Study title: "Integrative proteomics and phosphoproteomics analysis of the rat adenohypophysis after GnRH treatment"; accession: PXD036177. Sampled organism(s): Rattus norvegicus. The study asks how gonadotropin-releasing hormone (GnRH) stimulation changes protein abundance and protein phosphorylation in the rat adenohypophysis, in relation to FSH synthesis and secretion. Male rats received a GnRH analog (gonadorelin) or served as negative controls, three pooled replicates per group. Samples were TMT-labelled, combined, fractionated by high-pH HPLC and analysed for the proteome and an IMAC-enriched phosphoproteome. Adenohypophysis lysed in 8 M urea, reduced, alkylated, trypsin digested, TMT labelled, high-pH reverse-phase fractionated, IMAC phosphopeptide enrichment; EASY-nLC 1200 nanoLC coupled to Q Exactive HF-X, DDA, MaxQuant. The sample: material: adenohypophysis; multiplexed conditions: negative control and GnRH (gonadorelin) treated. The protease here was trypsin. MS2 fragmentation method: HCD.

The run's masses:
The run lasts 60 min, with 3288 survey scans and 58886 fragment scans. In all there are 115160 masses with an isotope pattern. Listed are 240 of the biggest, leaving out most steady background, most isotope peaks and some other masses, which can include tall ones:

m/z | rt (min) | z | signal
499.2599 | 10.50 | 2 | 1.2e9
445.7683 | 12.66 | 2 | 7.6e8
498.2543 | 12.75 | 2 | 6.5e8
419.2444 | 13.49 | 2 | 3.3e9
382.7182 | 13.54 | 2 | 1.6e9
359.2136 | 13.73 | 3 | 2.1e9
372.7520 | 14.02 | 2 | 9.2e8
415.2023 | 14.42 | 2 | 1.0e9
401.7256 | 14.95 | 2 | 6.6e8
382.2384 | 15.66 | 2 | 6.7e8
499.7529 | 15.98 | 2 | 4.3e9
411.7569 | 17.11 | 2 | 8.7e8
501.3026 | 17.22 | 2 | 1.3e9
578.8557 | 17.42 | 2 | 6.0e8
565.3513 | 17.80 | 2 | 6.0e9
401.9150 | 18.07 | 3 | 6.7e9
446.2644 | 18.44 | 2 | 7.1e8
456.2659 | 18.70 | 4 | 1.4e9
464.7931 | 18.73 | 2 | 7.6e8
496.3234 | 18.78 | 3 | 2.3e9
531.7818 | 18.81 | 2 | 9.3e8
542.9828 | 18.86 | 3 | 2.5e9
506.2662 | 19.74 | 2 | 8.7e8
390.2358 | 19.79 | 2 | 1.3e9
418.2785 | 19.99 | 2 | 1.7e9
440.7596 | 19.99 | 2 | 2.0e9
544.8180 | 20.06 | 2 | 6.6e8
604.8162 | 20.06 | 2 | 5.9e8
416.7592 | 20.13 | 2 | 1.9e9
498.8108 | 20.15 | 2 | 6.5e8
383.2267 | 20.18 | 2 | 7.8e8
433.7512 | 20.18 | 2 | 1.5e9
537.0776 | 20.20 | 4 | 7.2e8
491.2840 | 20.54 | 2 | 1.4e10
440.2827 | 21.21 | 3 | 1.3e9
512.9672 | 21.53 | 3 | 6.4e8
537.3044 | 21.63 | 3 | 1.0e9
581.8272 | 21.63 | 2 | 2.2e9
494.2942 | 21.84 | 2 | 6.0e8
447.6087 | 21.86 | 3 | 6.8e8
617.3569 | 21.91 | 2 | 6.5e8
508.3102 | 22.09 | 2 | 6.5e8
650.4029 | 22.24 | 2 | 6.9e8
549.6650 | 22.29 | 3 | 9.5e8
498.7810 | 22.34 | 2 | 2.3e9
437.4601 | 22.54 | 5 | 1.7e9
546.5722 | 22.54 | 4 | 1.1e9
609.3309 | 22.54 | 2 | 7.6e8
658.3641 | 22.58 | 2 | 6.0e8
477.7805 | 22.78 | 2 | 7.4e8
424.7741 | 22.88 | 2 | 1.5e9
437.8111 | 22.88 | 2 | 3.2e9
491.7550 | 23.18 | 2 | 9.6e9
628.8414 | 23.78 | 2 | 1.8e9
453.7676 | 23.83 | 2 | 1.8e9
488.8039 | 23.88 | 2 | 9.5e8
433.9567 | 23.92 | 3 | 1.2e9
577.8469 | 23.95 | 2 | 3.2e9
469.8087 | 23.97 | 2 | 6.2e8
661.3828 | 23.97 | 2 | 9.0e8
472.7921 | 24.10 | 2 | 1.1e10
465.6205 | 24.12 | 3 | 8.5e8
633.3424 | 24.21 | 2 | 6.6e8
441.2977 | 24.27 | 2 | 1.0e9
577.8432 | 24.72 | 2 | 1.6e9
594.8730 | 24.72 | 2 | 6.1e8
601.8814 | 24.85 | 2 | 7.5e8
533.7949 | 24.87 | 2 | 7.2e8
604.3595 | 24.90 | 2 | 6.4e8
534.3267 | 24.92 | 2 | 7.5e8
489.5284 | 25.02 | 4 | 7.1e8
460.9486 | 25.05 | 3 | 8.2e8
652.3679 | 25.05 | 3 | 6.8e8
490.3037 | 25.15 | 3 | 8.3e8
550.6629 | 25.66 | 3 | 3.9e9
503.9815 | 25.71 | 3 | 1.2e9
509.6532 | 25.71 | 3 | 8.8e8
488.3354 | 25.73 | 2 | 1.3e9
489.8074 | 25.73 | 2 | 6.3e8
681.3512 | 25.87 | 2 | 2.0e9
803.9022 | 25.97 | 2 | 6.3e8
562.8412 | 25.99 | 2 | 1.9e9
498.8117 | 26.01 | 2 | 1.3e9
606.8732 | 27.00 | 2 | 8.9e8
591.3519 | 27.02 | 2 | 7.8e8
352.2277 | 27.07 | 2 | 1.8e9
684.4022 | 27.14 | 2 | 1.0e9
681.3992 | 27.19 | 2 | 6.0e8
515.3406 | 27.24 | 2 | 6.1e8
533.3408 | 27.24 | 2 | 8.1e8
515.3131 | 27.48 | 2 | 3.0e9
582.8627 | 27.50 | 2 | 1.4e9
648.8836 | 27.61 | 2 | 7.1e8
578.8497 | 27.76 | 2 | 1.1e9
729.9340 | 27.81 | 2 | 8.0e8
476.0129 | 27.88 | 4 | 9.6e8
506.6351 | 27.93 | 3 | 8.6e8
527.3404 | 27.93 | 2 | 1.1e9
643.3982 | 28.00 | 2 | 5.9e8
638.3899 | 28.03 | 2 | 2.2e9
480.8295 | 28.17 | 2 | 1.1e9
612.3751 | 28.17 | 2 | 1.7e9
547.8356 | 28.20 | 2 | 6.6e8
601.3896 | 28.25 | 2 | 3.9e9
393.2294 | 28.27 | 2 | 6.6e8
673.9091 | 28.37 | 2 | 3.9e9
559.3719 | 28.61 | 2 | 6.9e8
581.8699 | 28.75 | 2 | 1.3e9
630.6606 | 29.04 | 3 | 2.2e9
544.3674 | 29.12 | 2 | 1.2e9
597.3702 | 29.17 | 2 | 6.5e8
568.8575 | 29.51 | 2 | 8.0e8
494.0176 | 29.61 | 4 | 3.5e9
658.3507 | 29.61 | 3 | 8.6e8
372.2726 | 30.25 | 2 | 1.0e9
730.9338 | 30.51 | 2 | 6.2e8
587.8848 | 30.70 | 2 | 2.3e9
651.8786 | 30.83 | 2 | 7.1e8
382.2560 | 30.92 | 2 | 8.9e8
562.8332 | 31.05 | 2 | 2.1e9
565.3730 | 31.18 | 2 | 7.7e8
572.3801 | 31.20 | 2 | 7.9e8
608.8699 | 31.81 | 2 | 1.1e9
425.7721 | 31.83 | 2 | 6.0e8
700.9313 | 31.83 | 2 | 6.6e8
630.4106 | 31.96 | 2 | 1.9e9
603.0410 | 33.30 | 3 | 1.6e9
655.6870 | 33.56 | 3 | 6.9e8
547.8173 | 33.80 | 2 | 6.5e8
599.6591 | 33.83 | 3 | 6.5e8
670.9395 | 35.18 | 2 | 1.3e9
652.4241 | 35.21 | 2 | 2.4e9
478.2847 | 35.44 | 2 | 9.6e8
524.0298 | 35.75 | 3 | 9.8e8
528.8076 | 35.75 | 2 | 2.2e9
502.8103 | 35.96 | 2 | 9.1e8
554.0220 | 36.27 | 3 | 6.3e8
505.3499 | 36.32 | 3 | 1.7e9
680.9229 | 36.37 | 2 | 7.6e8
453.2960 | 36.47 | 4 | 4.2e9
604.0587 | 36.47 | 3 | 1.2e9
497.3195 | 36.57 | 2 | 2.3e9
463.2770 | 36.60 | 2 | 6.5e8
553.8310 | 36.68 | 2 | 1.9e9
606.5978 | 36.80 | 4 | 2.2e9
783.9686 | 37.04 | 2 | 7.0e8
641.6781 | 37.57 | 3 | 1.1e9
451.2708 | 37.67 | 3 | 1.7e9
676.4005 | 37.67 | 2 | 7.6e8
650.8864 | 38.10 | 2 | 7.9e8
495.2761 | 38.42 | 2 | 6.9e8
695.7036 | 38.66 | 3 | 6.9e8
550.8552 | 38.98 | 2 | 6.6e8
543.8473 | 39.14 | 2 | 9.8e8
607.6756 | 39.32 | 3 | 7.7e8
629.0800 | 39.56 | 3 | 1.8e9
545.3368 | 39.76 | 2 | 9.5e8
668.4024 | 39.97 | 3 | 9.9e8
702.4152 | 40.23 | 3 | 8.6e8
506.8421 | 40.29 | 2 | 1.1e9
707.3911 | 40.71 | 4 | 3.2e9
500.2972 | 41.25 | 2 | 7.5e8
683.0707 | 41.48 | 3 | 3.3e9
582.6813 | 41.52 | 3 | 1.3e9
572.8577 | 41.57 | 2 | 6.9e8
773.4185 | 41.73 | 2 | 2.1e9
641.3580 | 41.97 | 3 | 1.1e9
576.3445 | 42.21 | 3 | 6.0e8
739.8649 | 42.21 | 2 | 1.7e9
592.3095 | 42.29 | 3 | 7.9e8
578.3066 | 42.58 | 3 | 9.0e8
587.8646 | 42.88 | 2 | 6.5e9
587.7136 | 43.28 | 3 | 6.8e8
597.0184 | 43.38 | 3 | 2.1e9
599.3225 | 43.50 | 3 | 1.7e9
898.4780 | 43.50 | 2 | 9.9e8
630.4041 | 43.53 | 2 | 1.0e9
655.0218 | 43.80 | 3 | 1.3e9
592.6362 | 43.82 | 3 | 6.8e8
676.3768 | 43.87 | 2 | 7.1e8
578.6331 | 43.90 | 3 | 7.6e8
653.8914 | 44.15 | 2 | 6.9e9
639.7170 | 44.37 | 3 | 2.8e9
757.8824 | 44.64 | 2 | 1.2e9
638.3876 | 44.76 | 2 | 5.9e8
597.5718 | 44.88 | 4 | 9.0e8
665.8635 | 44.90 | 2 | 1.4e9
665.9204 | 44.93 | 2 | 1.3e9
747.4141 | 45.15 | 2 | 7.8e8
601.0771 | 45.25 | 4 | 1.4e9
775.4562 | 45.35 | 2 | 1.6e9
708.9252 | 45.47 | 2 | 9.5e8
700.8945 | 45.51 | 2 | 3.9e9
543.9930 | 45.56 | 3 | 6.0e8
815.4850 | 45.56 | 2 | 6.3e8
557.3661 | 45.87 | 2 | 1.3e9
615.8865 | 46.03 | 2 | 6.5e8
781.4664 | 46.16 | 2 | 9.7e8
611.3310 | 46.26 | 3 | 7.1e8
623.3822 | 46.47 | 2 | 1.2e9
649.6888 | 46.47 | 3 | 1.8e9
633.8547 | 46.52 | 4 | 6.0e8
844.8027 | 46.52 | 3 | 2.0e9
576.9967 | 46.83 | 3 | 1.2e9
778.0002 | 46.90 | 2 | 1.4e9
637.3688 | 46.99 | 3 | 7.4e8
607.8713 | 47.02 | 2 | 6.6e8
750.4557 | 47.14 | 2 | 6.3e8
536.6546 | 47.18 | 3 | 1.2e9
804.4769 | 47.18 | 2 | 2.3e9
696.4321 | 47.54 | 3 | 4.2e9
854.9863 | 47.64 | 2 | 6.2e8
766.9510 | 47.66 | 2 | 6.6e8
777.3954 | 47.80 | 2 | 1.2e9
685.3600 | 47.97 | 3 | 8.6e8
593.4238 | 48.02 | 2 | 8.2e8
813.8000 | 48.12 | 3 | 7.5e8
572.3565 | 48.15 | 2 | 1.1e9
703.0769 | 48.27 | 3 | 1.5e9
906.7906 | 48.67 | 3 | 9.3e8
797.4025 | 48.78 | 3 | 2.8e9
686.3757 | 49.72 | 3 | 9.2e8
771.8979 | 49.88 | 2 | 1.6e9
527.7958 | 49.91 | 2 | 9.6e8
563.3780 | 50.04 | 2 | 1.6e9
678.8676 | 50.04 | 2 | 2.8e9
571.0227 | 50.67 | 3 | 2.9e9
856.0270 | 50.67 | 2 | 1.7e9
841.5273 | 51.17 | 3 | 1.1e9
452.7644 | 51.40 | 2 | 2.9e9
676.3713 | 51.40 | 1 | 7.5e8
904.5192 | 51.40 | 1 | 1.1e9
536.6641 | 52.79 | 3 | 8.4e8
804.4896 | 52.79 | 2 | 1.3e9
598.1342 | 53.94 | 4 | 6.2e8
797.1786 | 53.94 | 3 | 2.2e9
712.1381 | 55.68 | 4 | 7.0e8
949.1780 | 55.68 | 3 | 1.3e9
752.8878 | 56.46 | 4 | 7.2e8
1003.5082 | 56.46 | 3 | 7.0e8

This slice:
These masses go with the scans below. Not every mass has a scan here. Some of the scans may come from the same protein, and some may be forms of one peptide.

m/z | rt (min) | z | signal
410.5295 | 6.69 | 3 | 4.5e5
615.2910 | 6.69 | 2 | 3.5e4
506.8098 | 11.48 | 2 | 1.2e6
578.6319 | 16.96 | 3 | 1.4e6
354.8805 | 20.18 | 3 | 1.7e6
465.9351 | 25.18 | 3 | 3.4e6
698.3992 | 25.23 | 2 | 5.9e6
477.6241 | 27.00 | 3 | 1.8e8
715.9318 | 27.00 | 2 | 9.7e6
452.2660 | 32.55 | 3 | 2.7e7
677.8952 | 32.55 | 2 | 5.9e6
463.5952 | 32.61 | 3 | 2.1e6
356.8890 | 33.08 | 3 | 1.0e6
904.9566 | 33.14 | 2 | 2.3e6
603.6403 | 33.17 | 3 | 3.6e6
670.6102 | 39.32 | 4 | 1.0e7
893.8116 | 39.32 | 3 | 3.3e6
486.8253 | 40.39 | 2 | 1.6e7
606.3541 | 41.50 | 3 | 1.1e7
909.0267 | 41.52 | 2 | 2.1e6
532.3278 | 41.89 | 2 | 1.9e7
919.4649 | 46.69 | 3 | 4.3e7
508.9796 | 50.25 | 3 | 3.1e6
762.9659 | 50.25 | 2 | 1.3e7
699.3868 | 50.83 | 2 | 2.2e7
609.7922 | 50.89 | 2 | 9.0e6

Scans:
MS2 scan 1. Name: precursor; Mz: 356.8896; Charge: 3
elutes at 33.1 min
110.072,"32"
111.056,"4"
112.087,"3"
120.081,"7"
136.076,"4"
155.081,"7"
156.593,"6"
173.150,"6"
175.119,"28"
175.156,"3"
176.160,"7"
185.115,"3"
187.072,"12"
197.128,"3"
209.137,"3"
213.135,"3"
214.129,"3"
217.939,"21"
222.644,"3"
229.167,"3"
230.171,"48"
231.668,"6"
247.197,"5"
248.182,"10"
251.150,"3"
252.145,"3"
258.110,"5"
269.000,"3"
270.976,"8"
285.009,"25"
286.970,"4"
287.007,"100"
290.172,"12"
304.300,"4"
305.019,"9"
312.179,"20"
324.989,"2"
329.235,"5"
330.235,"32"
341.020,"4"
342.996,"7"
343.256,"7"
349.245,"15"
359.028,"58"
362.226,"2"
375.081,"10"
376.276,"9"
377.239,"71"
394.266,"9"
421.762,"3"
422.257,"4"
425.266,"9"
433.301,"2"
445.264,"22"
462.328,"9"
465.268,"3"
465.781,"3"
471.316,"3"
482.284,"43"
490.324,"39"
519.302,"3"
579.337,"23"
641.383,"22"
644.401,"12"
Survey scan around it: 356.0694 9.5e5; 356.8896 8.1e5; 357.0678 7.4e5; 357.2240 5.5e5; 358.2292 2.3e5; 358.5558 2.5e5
Best match: (+229.16)-FIPGLHR
Match probability: 99%
From: Cytohesin-interacting protein (Cytip, Q5I0L6)
Peak annotations: 110.072 -> Imm-H; 112.087 -> Imm-R-NH3; 120.081 -> Imm-F; 156.593 -> y2 2+; 175.119 -> y1; 213.135 -> y3 2+; 230.171 -> tag ion; 290.172 -> y5 2+; 312.179 -> y2; 349.245 -> a1; 377.239 -> b1; 425.266 -> y3; 462.328 -> a2; 482.284 -> y4; 490.324 -> b2; 579.337 -> y5; 644.401 -> b4

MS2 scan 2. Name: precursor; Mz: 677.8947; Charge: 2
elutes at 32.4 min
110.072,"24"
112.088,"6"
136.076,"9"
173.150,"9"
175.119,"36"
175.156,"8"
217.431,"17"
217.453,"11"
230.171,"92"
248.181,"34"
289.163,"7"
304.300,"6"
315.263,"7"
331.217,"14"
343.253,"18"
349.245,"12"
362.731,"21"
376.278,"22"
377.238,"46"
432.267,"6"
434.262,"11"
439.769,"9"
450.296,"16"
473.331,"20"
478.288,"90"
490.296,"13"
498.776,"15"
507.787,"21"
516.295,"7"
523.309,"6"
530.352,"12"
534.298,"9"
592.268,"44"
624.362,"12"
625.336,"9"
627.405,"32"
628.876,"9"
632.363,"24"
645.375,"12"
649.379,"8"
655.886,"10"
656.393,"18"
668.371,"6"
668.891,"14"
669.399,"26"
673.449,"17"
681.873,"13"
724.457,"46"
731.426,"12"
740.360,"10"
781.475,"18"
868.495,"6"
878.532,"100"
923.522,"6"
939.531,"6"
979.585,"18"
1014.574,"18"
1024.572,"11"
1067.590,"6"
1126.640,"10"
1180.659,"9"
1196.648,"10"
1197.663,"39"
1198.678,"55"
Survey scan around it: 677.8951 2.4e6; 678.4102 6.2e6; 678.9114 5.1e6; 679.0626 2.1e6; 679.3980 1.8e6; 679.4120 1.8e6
Best match: (+229.16)-TTWLHQALR
Match probability: 90%
From: C-terminal-binding protein 1 (Ctbp1, Q9Z2F5)
Peak annotations: 110.072 -> Imm-H; 112.088 -> Imm-R-NH3; 175.119 -> y1; 230.171 -> tag ion; 331.217 -> b1; 432.267 -> b2; 498.776 -> b6 2+; 534.298 -> b7 2+; 624.362 -> y5; 668.891 -> p-H2O 2+; 731.426 -> b4; 868.495 -> b5; 923.522 -> y7; 1024.572 -> y8; 1067.590 -> b7; 1180.659 -> b8
Likely also present: (+229.16)-FTPGPPGPK(+229.16) (2+, m/z 678.41): 376.278 -> y1; 473.331 -> y2; 478.288 -> b2; 530.352 -> y3; 627.405 -> y4; 632.363 -> b4; 724.457 -> y5; 781.475 -> y6; 878.532 -> y7; 979.585 -> y8

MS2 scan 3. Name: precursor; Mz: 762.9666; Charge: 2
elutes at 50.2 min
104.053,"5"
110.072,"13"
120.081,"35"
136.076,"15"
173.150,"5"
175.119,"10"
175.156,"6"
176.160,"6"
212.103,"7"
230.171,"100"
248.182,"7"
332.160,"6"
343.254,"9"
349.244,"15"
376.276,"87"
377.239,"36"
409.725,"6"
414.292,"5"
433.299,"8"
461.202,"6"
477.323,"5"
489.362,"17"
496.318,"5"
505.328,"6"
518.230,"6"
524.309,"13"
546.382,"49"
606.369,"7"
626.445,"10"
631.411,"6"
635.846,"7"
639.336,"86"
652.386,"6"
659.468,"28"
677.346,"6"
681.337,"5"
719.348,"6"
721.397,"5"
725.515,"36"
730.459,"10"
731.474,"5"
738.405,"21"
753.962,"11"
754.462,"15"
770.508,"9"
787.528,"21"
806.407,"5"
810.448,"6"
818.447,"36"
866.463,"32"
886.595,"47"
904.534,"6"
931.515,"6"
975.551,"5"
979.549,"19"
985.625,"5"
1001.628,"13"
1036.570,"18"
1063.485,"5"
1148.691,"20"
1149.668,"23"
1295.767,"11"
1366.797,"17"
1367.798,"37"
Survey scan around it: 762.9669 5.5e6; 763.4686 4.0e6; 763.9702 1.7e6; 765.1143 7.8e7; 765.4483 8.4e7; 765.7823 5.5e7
Best match: (+229.16)-FFDVQLGIK(+229.16)
Match probability: 99%
From: Mammalian ependymin-related protein 1 (Epdr1, Q5XII0)
Peak annotations: 120.081 -> Imm-F; 230.171 -> tag ion; 349.244 -> a1; 376.276 -> y1; 377.239 -> b1; 489.362 -> y2; 496.318 -> a2; 524.309 -> b2; 546.382 -> y3; 639.336 -> b3; 659.468 -> y4; 738.405 -> b4; 753.962 -> p-H2O 2+; 754.462 -> p-H2O 2+ isotope; 787.528 -> y5; 866.463 -> b5; 886.595 -> y6; 979.549 -> b6; 1001.628 -> y7; 1036.570 -> b7; 1148.691 -> y8

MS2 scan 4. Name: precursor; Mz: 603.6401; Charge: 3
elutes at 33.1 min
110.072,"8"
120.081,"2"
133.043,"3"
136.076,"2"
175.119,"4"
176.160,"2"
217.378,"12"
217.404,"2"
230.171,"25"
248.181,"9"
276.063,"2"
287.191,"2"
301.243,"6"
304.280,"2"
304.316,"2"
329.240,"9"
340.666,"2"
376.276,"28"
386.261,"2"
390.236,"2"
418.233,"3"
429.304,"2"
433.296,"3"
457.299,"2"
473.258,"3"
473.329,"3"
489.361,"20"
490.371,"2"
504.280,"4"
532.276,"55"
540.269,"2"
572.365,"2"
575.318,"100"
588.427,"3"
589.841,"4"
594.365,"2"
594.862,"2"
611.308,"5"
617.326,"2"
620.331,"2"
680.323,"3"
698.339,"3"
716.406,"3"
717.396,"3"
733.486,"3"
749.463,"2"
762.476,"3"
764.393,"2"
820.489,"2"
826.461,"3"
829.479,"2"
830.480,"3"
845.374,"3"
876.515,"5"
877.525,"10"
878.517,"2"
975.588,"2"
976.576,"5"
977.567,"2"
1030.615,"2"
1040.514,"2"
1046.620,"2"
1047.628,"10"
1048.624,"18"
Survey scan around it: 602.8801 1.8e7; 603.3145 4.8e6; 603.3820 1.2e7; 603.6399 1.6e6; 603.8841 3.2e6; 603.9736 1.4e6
Best match: (+229.16)-M(+15.99)YASM(+15.99)SDC(+57.02)LIK(+229.16)
Match probability: 99%
From: Mitochondrial glutamate carrier 1 (Slc25a22, A0A0G2K5L2)
Peak annotations: 133.043 -> Imm-C(cam); 136.076 -> Imm-Y; 230.171 -> tag ion; 376.276 -> y1; 489.361 -> y2; 540.269 -> b2; 611.308 -> b3; 680.323 -> b4-H2O; 698.339 -> b4; 762.476 -> y4; 845.374 -> b5
Likely also present: (+229.16)-VGAC(+57.02)VLK(+229.16) (2+, m/z 602.88): 386.261 -> b2; 457.299 -> b3; 588.427 -> y3; 617.326 -> b4; 829.479 -> b6; 876.515 -> y6

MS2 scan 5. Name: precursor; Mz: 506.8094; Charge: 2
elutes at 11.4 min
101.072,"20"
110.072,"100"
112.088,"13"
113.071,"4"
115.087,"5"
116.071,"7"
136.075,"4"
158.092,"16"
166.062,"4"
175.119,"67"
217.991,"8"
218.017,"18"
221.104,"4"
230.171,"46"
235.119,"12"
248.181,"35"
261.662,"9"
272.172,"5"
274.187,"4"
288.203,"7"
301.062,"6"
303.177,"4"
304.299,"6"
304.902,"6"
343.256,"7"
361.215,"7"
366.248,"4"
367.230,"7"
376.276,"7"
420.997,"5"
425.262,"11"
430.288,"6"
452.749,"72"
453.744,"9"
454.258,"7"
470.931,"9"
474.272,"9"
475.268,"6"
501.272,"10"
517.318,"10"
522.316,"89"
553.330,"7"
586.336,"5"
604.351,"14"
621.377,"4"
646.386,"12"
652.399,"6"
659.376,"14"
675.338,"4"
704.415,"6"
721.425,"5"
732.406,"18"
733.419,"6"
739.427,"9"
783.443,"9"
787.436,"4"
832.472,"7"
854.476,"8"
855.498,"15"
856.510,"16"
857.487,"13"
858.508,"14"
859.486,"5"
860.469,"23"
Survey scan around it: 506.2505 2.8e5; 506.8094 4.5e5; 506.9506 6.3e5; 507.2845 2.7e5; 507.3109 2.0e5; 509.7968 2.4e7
Best match: (+229.16)-HSVVSVR
Match probability: 99%
From: Alpha-mannosidase 2 (Man2a1, P28494)
Peak annotations: 110.072 -> Imm-H; 112.088 -> Imm-R-NH3; 158.092 -> y1-NH3; 175.119 -> y1; 230.171 -> tag ion; 274.187 -> y2; 361.215 -> y3; 367.230 -> b1; 454.258 -> b2; 553.330 -> b3; 646.386 -> y6; 652.399 -> b4; 721.425 -> b5-H2O; 739.427 -> b5
Likely also present: (+229.16)-ISSSQQHPHLR (3+, m/z 506.95): 288.203 -> y2; 425.262 -> y3; 430.288 -> b2; 517.318 -> b3; 522.316 -> y4; 604.351 -> b4; 659.376 -> y5; 732.406 -> b5; 787.436 -> y6; 860.469 -> b6

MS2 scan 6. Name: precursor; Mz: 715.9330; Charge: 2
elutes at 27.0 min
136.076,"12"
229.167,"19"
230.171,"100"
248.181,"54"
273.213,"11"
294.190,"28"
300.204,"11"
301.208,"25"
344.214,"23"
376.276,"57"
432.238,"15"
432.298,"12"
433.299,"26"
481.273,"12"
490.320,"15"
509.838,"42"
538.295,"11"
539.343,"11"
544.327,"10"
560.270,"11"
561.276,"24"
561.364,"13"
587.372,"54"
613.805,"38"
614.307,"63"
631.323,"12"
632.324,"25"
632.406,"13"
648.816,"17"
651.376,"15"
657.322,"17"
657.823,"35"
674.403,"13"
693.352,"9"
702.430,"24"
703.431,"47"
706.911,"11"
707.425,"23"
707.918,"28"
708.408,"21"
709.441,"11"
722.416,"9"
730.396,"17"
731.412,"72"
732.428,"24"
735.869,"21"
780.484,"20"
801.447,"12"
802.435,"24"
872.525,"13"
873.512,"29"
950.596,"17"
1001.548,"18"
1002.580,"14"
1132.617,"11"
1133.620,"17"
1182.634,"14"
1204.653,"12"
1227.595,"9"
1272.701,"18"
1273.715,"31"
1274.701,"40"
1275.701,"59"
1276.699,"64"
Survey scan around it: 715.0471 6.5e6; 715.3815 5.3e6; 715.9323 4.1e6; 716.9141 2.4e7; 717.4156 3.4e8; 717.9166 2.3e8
Best match: (+229.16)-NHGIAGLYK(+229.16)
Match probability: 99%
From: Mitochondrial glutamate carrier 1 (Slc25a22, A0A0G2K5L2)
Peak annotations: 136.076 -> Imm-Y; 230.171 -> tag ion; 344.214 -> b1; 376.276 -> y1; 481.273 -> b2; 538.295 -> b3; 539.343 -> y2; 544.327 -> y8 2+; 651.376 -> b4; 709.441 -> y4; 722.416 -> b5; 780.484 -> y5; 950.596 -> y7

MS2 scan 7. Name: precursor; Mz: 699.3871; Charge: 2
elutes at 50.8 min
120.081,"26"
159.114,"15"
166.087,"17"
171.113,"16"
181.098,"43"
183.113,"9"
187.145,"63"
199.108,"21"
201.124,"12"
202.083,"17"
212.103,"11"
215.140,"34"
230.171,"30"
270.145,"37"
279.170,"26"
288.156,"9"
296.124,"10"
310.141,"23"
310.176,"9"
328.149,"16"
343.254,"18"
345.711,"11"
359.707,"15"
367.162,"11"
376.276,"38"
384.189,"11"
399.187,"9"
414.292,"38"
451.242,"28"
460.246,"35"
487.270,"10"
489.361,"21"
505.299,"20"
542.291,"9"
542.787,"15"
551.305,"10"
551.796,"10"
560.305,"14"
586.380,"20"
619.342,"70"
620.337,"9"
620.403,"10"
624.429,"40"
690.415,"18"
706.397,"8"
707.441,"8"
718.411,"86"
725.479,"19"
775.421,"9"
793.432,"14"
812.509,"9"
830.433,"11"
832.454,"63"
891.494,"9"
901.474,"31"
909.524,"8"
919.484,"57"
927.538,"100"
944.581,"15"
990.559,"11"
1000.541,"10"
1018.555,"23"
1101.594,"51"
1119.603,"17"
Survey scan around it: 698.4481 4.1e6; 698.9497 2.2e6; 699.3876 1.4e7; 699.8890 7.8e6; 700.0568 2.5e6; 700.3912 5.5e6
Best match: (+229.16)-FQNVNSVTLF
Match probability: 99%
From: Thioredoxin-like protein 1 (Txnl1, Q920J4)
Peak annotations: 120.081 -> Imm-F; 166.087 -> y1; 230.171 -> tag ion; 270.145 -> internal SVT-H2O; 279.170 -> y2; 288.156 -> internal SVT; 505.299 -> b2; 619.342 -> b3; 690.415 -> a4; 718.411 -> b4; 832.454 -> b5; 891.494 -> a6; 901.474 -> b6-H2O; 919.484 -> b6; 990.559 -> a7; 1000.541 -> b7-H2O; 1018.555 -> b7; 1101.594 -> b8-H2O; 1119.603 -> b8

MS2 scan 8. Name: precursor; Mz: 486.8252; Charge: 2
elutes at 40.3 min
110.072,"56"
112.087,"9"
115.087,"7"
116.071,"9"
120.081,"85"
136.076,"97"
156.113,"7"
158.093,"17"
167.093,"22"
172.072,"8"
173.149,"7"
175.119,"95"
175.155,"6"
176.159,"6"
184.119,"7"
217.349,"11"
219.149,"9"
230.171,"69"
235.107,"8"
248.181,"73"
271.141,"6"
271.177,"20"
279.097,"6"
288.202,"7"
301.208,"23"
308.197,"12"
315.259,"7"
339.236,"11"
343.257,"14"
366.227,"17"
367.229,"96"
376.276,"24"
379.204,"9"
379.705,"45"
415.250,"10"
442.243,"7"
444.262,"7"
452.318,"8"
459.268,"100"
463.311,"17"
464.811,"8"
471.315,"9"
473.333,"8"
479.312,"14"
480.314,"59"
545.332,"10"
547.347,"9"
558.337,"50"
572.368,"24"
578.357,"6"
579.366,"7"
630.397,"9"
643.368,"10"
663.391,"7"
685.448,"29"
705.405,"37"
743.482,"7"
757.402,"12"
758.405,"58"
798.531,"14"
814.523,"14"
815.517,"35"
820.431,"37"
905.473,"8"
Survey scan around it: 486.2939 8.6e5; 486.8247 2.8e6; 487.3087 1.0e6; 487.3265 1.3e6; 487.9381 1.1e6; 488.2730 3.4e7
Best match: (+229.16)-LGATLLR
Match probability: 85%
Lower-ranked matches: (+229.16)-IGATILR (10%)
From: Mitochondrial glutamate carrier 1 (Slc25a22, A0A0G2K5L2) (or a close relative)
Peak annotations (top candidate): 112.087 -> Imm-R-NH3; 158.093 -> y1-NH3; 175.119 -> y1; 230.171 -> tag ion; 271.177 -> y2-NH3; 288.202 -> y2; 315.259 -> a1; 343.257 -> b1; 471.315 -> b3; 572.368 -> b4; 630.397 -> y6; 685.448 -> b5; 798.531 -> b6

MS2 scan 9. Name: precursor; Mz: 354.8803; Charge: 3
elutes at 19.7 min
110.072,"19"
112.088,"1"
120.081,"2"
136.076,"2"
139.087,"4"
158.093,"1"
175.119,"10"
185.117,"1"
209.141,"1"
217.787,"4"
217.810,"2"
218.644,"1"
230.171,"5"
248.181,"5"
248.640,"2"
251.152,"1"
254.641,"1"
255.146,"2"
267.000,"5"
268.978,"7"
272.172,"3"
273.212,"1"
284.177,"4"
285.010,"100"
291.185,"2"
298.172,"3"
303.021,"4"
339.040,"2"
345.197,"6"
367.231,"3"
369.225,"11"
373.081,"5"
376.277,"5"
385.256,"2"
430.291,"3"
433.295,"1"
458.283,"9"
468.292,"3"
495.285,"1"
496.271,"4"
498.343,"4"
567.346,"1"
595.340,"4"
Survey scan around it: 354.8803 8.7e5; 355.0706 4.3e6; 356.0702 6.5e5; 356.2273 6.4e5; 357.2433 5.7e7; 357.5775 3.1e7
Best match: (+229.16)-DIHVPPR
Match probability: 99%
From: Stomatin-like protein 2, mitochondrial (Stoml2, Q4FZT0)
Peak annotations: 110.072 -> Imm-H; 112.088 -> Imm-R-NH3; 158.093 -> y1-NH3; 175.119 -> y1; 185.117 -> y3 2+; 230.171 -> tag ion; 255.146 -> y2-NH3; 272.172 -> y2; 298.172 -> b3 2+; 345.197 -> b1; 369.225 -> y3; 430.291 -> a2; 458.283 -> b2; 468.292 -> y4; 567.346 -> a3; 595.340 -> b3

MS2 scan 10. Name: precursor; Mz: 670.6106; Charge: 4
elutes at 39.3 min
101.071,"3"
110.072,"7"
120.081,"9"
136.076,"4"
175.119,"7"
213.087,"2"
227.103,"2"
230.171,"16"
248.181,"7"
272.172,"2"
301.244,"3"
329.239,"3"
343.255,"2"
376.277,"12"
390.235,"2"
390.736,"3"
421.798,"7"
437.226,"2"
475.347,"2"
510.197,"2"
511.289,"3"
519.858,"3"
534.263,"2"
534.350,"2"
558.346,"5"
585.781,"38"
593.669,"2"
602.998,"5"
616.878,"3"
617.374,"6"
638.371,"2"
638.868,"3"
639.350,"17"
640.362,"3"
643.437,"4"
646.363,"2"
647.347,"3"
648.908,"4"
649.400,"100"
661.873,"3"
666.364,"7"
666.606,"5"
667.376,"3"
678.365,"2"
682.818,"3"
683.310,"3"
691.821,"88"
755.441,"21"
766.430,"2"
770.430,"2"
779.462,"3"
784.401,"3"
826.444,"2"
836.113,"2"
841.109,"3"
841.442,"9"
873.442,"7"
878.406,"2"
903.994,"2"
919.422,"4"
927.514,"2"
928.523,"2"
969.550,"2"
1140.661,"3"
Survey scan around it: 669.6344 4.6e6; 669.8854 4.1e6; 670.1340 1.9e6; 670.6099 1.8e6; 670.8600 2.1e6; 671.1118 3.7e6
Best match: (+229.16)-VGVK(+229.16)PVGSDPDFQPELSGAGSR with a sodium ion in place of a proton (+21.982 Da); the site is not settled
Match probability: 40%
From: Thioredoxin-like protein 1 (Txnl1, Q920J4), if the peptide is right
Peak annotations: 101.071 -> Imm-Q; 120.081 -> Imm-F; 175.119 -> y1; 213.087 -> internal DP; 227.103 -> internal PE; 230.171 -> tag ion; 301.244 -> a1; 329.239 -> b1; 421.798 -> b4 2+; 437.226 -> y9 2+; 510.197 -> internal PD(+21.98)FQ; 519.858 -> b6 2+; 534.263 -> y6; 647.347 -> y7; 649.400 -> b9 2+; 682.818 -> y13-H2O 2+; 683.310 -> y13-NH3 2+; 691.821 -> y13 2+; 766.430 -> b11 2+; 784.401 -> y21 3+; 873.442 -> y9; 903.994 -> b13 2+; 919.422 -> y18 2+

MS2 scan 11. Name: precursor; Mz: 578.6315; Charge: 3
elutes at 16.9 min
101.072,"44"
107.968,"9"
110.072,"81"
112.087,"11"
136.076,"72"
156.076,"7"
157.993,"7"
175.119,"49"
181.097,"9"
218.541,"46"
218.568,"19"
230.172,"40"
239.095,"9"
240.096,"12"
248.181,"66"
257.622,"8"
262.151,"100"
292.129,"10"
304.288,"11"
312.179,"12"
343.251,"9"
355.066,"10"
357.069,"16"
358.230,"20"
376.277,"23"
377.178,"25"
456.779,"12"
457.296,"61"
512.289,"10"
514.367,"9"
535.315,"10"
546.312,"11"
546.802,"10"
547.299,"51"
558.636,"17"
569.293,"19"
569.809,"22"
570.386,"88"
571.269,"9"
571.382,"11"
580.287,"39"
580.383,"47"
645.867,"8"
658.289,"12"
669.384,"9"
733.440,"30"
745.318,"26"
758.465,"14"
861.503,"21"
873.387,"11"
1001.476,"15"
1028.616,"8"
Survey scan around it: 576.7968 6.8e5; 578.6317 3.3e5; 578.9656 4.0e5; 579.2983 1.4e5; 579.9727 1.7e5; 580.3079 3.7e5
Best match: (+229.16)-QVLYQQSSGHN(+0.98)SR
Match probability: 99%
From: Mammalian ependymin-related protein 1 (Epdr1, Q5XII0)
Peak annotations: 101.072 -> Imm-Q; 110.072 -> Imm-H; 112.087 -> Imm-R-NH3; 136.076 -> Imm-Y; 175.119 -> y1; 230.172 -> tag ion; 257.622 -> y4 2+; 262.151 -> y2; 292.129 -> internal YQ; 358.230 -> b1; 377.178 -> y3; 457.296 -> b2; 570.386 -> b3; 571.269 -> y5; 658.289 -> y6; 733.440 -> b4; 745.318 -> y7; 861.503 -> b5; 873.387 -> y8

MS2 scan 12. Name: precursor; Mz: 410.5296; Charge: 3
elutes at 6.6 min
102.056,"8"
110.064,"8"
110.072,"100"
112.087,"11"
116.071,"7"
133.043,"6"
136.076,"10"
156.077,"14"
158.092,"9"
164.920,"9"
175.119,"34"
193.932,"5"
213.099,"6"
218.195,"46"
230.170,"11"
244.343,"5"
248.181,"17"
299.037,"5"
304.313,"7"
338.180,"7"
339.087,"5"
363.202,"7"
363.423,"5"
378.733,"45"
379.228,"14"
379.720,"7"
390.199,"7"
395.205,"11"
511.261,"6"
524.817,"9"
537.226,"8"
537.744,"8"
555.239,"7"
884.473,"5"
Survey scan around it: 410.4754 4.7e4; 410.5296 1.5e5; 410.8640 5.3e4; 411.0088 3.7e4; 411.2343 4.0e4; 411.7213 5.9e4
Best match: (+229.16)-C(+57.02)REC(+57.02)GYR
Match probability: 90%
From: DNA-directed RNA polymerases I, II, and III subunit RPABC4 (Polr2k, A6HR24)
Peak annotations: 102.056 -> Imm-E; 112.087 -> Imm-R-NH3; 133.043 -> Imm-C(cam); 136.076 -> Imm-Y; 158.092 -> y1-NH3; 175.119 -> y1; 230.170 -> tag ion; 338.180 -> y2; 390.199 -> b1; 395.205 -> y3; 537.226 -> y4-H2O; 555.239 -> y4

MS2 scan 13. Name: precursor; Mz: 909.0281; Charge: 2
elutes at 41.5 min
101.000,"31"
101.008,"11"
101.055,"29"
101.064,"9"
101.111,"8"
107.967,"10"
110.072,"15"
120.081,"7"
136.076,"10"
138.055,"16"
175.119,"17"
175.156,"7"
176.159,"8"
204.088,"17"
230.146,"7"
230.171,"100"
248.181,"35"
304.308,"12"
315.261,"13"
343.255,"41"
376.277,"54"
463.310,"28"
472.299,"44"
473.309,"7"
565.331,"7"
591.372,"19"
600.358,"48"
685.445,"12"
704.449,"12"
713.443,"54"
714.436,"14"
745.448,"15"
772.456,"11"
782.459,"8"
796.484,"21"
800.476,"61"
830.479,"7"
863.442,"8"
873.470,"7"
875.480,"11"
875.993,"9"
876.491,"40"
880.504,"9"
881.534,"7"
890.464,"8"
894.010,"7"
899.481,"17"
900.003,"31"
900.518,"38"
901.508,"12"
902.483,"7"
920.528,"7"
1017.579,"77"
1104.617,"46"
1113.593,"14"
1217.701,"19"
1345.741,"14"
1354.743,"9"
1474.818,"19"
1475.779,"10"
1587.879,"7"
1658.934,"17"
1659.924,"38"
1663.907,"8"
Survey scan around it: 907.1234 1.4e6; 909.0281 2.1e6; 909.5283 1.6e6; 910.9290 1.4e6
Best match: (+229.16)-LEQLSPSELQSK(+229.16)
Match probability: 99%
From: Selenoprotein O (Selenoo, B2GVA1)
Peak annotations: 230.171 -> tag ion; 315.261 -> a1; 343.255 -> b1; 376.277 -> y1; 463.310 -> y2; 472.299 -> b2; 591.372 -> y3; 600.358 -> b3; 685.445 -> a4; 704.449 -> y4; 713.443 -> b4; 782.459 -> b5-H2O; 800.476 -> b5; 880.504 -> b6-NH3; 900.518 -> p-NH3 2+; 920.528 -> y6; 1017.579 -> y7; 1104.617 -> y8; 1113.593 -> b8; 1217.701 -> y9; 1345.741 -> y10; 1354.743 -> b10; 1474.818 -> y11

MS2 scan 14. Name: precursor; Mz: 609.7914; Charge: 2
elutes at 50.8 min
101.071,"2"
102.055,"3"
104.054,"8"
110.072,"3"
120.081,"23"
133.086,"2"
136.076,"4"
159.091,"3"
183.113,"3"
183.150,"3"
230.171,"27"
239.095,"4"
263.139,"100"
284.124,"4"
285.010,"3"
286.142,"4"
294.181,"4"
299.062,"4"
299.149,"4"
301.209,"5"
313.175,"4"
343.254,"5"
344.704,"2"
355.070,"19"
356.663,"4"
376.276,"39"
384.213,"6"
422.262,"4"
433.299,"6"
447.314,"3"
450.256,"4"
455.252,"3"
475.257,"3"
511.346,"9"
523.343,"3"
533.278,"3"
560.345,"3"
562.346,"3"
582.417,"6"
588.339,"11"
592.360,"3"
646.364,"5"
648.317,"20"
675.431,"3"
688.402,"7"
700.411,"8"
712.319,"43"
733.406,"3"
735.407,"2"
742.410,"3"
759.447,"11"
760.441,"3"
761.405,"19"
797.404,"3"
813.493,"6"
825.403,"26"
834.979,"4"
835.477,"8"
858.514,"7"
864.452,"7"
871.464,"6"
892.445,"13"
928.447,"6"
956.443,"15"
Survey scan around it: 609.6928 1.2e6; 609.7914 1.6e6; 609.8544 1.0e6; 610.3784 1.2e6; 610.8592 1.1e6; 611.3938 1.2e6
Best match: (+229.16)-GYM(+15.99)DLMPF
Match probability: 95%
From: Thioredoxin-like protein 1 (Txnl1, Q920J4)
Peak annotations: 104.054 -> Imm-M; 120.081 -> Imm-F; 136.076 -> Imm-Y; 230.171 -> tag ion; 263.139 -> y2; 422.262 -> a2; 450.256 -> b2; 648.317 -> b4-CH4SO; 712.319 -> b4; 761.405 -> b5-CH4SO; 797.404 -> a5; 825.403 -> b5; 892.445 -> b6-CH4SO; 928.447 -> a6; 956.443 -> b6

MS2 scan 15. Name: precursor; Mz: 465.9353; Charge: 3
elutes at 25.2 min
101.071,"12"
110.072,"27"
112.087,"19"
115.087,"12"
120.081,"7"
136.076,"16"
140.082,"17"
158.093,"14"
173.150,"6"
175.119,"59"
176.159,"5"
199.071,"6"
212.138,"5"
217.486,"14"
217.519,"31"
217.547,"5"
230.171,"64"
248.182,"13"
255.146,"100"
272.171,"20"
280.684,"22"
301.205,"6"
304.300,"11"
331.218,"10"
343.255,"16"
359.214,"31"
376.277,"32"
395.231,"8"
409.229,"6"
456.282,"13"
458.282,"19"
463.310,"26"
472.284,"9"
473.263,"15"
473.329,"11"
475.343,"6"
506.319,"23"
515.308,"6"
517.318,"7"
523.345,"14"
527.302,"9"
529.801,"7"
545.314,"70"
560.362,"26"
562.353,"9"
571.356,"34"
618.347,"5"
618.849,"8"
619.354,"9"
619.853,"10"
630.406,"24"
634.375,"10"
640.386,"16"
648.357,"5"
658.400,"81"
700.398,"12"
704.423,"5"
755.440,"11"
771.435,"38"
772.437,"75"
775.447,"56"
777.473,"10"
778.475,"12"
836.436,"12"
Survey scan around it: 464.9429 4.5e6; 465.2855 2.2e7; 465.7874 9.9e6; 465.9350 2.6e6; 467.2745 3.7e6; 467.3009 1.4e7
Best match: (+229.16)-LYQSDPSK(+229.16)
Match probability: 98%
From: Alpha-mannosidase 2 (Man2a1, P28494)
Peak annotations: 101.071 -> Imm-Q; 136.076 -> Imm-Y; 230.171 -> tag ion; 272.171 -> y3-NH3 2+; 280.684 -> y3 2+; 343.255 -> b1; 376.277 -> y1; 463.310 -> y2; 506.319 -> b2; 560.362 -> y3; 634.375 -> b3; 836.436 -> b5

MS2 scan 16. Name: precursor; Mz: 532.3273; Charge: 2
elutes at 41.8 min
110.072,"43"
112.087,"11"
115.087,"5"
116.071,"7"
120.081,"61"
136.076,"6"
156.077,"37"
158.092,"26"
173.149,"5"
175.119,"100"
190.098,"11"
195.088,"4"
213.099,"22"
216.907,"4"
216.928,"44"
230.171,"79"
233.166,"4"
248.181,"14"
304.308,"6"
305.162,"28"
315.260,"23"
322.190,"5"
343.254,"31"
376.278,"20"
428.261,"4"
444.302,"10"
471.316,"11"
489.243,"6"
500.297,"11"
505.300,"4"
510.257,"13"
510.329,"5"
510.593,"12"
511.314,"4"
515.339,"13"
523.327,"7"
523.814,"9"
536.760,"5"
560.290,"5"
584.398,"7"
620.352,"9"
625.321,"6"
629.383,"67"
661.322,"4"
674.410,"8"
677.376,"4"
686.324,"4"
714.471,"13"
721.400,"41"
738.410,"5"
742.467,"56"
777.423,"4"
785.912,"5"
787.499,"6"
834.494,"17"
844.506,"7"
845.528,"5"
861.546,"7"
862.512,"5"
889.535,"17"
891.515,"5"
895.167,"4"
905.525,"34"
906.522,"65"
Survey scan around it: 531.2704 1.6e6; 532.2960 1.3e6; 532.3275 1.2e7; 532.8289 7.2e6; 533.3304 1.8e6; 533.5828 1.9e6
Best match: (+229.16)-ITANLFR
Match probability: 85%
Lower-ranked matches: (+229.16)-LTANIFR (10%)
From: Alpha-mannosidase 2 (Man2a1, P28494)
Peak annotations (top candidate): 112.087 -> Imm-R-NH3; 120.081 -> Imm-F; 158.092 -> y1-NH3; 175.119 -> y1; 230.171 -> tag ion; 305.162 -> y2-NH3; 315.260 -> a1; 322.190 -> y2; 343.254 -> b1; 444.302 -> b2; 515.339 -> b3; 523.327 -> p-H2O 2+; 523.814 -> p-NH3 2+; 620.352 -> y5; 629.383 -> b4; 714.471 -> a5; 721.400 -> y6; 742.467 -> b5; 861.546 -> a6; 889.535 -> b6

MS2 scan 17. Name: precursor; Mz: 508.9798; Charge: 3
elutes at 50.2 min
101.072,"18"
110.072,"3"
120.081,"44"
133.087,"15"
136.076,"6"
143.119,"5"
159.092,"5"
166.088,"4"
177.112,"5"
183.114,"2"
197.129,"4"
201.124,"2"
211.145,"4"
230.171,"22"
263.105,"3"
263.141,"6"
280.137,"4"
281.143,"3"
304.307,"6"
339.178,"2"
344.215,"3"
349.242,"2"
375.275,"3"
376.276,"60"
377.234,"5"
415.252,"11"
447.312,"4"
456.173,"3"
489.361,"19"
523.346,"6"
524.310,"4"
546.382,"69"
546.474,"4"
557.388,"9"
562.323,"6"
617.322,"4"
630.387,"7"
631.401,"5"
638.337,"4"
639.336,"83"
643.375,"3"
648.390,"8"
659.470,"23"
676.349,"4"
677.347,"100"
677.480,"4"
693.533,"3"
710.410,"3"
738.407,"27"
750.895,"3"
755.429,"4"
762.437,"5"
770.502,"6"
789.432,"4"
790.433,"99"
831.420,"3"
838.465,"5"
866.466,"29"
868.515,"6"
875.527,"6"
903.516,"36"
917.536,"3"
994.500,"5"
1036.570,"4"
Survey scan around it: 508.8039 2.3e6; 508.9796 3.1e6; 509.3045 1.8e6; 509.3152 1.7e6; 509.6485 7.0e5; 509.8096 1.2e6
Same neutral mass as scan 3, in a different charge state and at about the same time. Recurring here: that scan's b3, b4, b5, b7, y1, y2, y3 and y4.
Best match: (+229.16)-FFDVQLGIK(+229.16)
Match probability: 99%
From: Mammalian ependymin-related protein 1 (Epdr1, Q5XII0)
Peak annotations: 101.072 -> Imm-Q; 120.081 -> Imm-F; 230.171 -> tag ion; 263.105 -> internal FD; 349.242 -> a1; 376.276 -> y1; 489.361 -> y2; 524.310 -> b2; 546.382 -> y3; 639.336 -> b3; 659.470 -> y4; 710.410 -> a4; 738.407 -> b4; 770.502 -> y5-NH3; 838.465 -> a5; 866.466 -> b5; 1036.570 -> b7

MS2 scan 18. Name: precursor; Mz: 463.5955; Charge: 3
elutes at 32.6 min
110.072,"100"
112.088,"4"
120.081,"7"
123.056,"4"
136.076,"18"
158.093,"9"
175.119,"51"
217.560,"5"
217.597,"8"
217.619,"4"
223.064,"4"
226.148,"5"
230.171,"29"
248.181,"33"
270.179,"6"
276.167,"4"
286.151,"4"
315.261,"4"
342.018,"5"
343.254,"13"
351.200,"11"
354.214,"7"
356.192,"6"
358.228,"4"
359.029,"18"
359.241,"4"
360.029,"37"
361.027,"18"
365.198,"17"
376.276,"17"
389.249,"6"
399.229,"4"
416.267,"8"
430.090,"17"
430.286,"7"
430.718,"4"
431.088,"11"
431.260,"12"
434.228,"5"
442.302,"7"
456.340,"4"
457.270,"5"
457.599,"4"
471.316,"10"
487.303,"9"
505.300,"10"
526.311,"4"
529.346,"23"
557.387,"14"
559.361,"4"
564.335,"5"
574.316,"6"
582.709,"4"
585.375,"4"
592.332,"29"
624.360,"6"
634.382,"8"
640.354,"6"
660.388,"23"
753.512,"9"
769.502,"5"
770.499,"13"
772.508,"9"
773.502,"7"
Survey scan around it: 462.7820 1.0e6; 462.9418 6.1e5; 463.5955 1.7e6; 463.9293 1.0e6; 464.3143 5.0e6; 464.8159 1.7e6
Best match: (+229.16)-AGFSHMLIQR
Match probability: 99%
From: Alpha-mannosidase 2 (Man2a1, P28494)
Peak annotations: 110.072 -> Imm-H; 112.088 -> Imm-R-NH3; 120.081 -> Imm-F; 158.093 -> y1-NH3; 175.119 -> y1; 230.171 -> tag ion; 286.151 -> y2-NH3; 356.192 -> b5-H2O 2+; 358.228 -> b2; 365.198 -> b5 2+; 399.229 -> y6 2+; 416.267 -> y3; 430.718 -> b6 2+; 434.228 -> y7-NH3 2+; 505.300 -> b3; 529.346 -> y4; 564.335 -> a4; 574.316 -> b4-H2O; 592.332 -> b4; 660.388 -> y5

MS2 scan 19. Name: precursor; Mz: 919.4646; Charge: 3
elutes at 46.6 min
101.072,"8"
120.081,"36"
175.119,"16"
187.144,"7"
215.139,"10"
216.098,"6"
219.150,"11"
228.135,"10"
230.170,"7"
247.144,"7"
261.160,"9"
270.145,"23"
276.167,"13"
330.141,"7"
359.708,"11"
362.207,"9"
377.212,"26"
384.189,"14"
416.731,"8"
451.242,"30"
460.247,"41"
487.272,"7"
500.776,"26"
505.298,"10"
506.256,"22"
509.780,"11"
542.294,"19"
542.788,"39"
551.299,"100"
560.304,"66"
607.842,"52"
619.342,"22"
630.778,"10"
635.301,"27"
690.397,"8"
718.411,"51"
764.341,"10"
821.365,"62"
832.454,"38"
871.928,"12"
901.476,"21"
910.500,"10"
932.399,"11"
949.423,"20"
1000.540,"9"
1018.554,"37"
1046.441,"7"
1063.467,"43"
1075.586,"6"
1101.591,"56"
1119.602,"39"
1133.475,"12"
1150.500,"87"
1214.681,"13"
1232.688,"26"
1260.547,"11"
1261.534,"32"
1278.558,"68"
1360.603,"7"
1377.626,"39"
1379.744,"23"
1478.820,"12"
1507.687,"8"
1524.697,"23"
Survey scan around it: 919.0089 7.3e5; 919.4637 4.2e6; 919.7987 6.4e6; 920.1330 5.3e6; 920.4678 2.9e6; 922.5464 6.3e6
Compared with scan 7, this peptide measures about 1358.61 Da heavier. Recurring here: that scan's b2, b3, b4, b5, b7 and b8. Moved by the same mass: that scan's y1 to 1524.697 (y13 here).
Best match: (+229.16)-FQNVNSVTLFVQSNQGEEETTR
Match probability: 99%
From: Thioredoxin-like protein 1 (Txnl1, Q920J4)
Peak annotations: 101.072 -> Imm-Q; 120.081 -> Imm-F; 175.119 -> y1; 187.144 -> internal TL-CO; 215.139 -> internal TL; 216.098 -> internal QS; 219.150 -> internal FV-CO; 228.135 -> internal VQ; 230.170 -> tag ion; 247.144 -> internal FV; 261.160 -> internal LF; 276.167 -> y2; 330.141 -> internal QSN; 362.207 -> internal TLF; 377.212 -> y3; 505.298 -> b2; 506.256 -> y4; 619.342 -> b3; 630.778 -> y11-H2O 2+; 635.301 -> y5; 718.411 -> b4; 764.341 -> y6; 821.365 -> y7; 832.454 -> b5; 901.476 -> b6-H2O; 932.399 -> y8-NH3; 949.423 -> y8; 1000.540 -> b7-H2O; 1018.554 -> b7; 1046.441 -> y9-NH3; 1063.467 -> y9; 1101.591 -> b8-H2O; 1119.602 -> b8; 1133.475 -> y10-NH3; 1150.500 -> y10; 1214.681 -> b9-H2O; 1232.688 -> b9; 1260.547 -> y11-H2O; 1261.534 -> y11-NH3; 1278.558 -> y11; 1360.603 -> y12-NH3; 1377.626 -> y12; 1379.744 -> b10; 1478.820 -> b11; 1524.697 -> y13

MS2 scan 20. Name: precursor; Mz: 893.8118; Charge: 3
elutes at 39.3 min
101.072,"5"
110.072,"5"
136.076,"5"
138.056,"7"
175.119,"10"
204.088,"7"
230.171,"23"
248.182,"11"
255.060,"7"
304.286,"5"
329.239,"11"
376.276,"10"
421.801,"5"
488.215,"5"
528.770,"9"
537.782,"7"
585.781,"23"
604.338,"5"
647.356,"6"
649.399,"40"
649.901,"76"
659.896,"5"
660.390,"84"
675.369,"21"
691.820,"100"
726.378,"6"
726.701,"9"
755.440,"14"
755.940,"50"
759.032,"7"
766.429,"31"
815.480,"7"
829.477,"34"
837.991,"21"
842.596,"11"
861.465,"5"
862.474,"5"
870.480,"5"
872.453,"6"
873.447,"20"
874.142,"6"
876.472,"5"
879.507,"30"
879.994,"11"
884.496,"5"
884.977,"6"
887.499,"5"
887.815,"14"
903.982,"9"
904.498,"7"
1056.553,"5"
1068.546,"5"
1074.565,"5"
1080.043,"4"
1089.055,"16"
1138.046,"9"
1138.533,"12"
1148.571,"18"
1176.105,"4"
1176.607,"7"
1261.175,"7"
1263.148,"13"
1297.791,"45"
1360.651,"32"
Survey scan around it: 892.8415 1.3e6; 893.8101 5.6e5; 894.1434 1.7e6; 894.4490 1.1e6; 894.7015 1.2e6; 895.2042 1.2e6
Best match: (+229.16)-VGVK(+229.16)PVGSDPDFQPELSGAGSR + a sodium ion in place of a proton (+21.982 Da) (site open)
Match probability: 40%
From: Thioredoxin-like protein 1 (Txnl1, Q920J4), if the peptide is right
Peak annotations: 101.072 -> Imm-Q; 175.119 -> y1; 230.171 -> tag ion; 329.239 -> b1; 421.801 -> b4 2+; 647.356 -> y7; 649.399 -> b9 2+; 691.820 -> y13 2+; 766.429 -> b11 2+; 842.596 -> b4; 873.447 -> y9; 887.815 -> p-H2O 3+; 1089.055 -> y19-H2O 2+; 1148.571 -> y11; 1176.105 -> y21 2+; 1176.607 -> y21 2+ isotope; 1297.791 -> b9

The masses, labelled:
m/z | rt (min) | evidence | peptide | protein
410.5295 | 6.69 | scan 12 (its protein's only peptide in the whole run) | (+229.16)-C(+57.02)REC(+57.02)GYR | Polr2k (rests on one peptide)
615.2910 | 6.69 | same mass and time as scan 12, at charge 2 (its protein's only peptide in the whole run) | (+229.16)-C(+57.02)REC(+57.02)GYR | Polr2k (rests on one peptide)
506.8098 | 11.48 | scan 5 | (+229.16)-HSVVSVR | Man2a1
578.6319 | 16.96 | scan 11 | (+229.16)-QVLYQQSSGHN(+0.98)SR | Epdr1
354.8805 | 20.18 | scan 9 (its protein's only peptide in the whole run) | (+229.16)-DIHVPPR | Stoml2 (rests on one peptide)
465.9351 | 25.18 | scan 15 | (+229.16)-LYQSDPSK(+229.16) | Man2a1
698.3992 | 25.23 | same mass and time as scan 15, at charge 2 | (+229.16)-LYQSDPSK(+229.16) | Man2a1
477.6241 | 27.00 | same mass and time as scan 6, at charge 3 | (+229.16)-NHGIAGLYK(+229.16) | Slc25a22
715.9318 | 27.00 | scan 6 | (+229.16)-NHGIAGLYK(+229.16) | Slc25a22
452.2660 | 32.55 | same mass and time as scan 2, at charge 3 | (+229.16)-TTWLHQALR | Ctbp1
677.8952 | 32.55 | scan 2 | (+229.16)-TTWLHQALR | Ctbp1
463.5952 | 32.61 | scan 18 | (+229.16)-AGFSHMLIQR | Man2a1
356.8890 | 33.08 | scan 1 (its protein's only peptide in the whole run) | (+229.16)-FIPGLHR | Cytip (rests on one peptide)
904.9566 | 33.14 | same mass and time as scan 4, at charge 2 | (+229.16)-M(+15.99)YASM(+15.99)SDC(+57.02)LIK(+229.16) | Slc25a22
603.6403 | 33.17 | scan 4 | (+229.16)-M(+15.99)YASM(+15.99)SDC(+57.02)LIK(+229.16) | Slc25a22
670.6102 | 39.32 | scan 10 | (+229.16)-VGVK(+229.16)PVGSDPDFQPELSGAGSR with a sodium ion in place of a proton (+21.982 Da); the site is not settled (only a guess) | Txnl1, if the peptide is right
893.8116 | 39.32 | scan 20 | (+229.16)-VGVK(+229.16)PVGSDPDFQPELSGAGSR, carrying a sodium ion in place of a proton (+21.982 Da) at an undetermined site (only a guess) | Txnl1, if the peptide is right
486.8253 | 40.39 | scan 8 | (+229.16)-LGATLLR | Slc25a22 (or a close relative)
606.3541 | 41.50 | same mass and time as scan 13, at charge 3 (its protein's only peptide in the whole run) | (+229.16)-LEQLSPSELQSK(+229.16) | Selenoo (rests on one peptide)
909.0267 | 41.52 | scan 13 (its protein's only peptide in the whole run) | (+229.16)-LEQLSPSELQSK(+229.16) | Selenoo (rests on one peptide)
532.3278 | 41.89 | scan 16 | (+229.16)-ITANLFR | Man2a1
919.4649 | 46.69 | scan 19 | (+229.16)-FQNVNSVTLFVQSNQGEEETTR | Txnl1
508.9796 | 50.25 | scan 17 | (+229.16)-FFDVQLGIK(+229.16) | Epdr1
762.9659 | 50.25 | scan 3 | (+229.16)-FFDVQLGIK(+229.16) | Epdr1
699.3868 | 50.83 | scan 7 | (+229.16)-FQNVNSVTLF | Txnl1
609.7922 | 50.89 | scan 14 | (+229.16)-GYM(+15.99)DLMPF | Txnl1

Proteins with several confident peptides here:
- Scans 3, 11 and 17: 2 peptides of Mammalian ependymin-related protein 1 (Epdr1, Q5XII0). These scans cover residues 52-64 and 191-199 of its 224 residues.
- Scans 4, 6 and 8: 3 peptides of Mitochondrial glutamate carrier 1 (Slc25a22, A0A0G2K5L2). These scans cover residues 45-55, 180-188 and 190-196 of its 323 residues. 1 of the peptides could also come from a close relative.
- Scans 5, 15, 16 and 18: 4 peptides of Alpha-mannosidase 2 (Man2a1, P28494). These scans cover residues 303-312, 612-619, 661-667 and 976-982 of its 1148 residues.
- Scans 7, 14 and 19: 3 peptides of Thioredoxin-like protein 1 (Txnl1, Q920J4). These scans cover residues 122-129 and 238-259 of its 289 residues. Scans 10 and 20 may belong here too.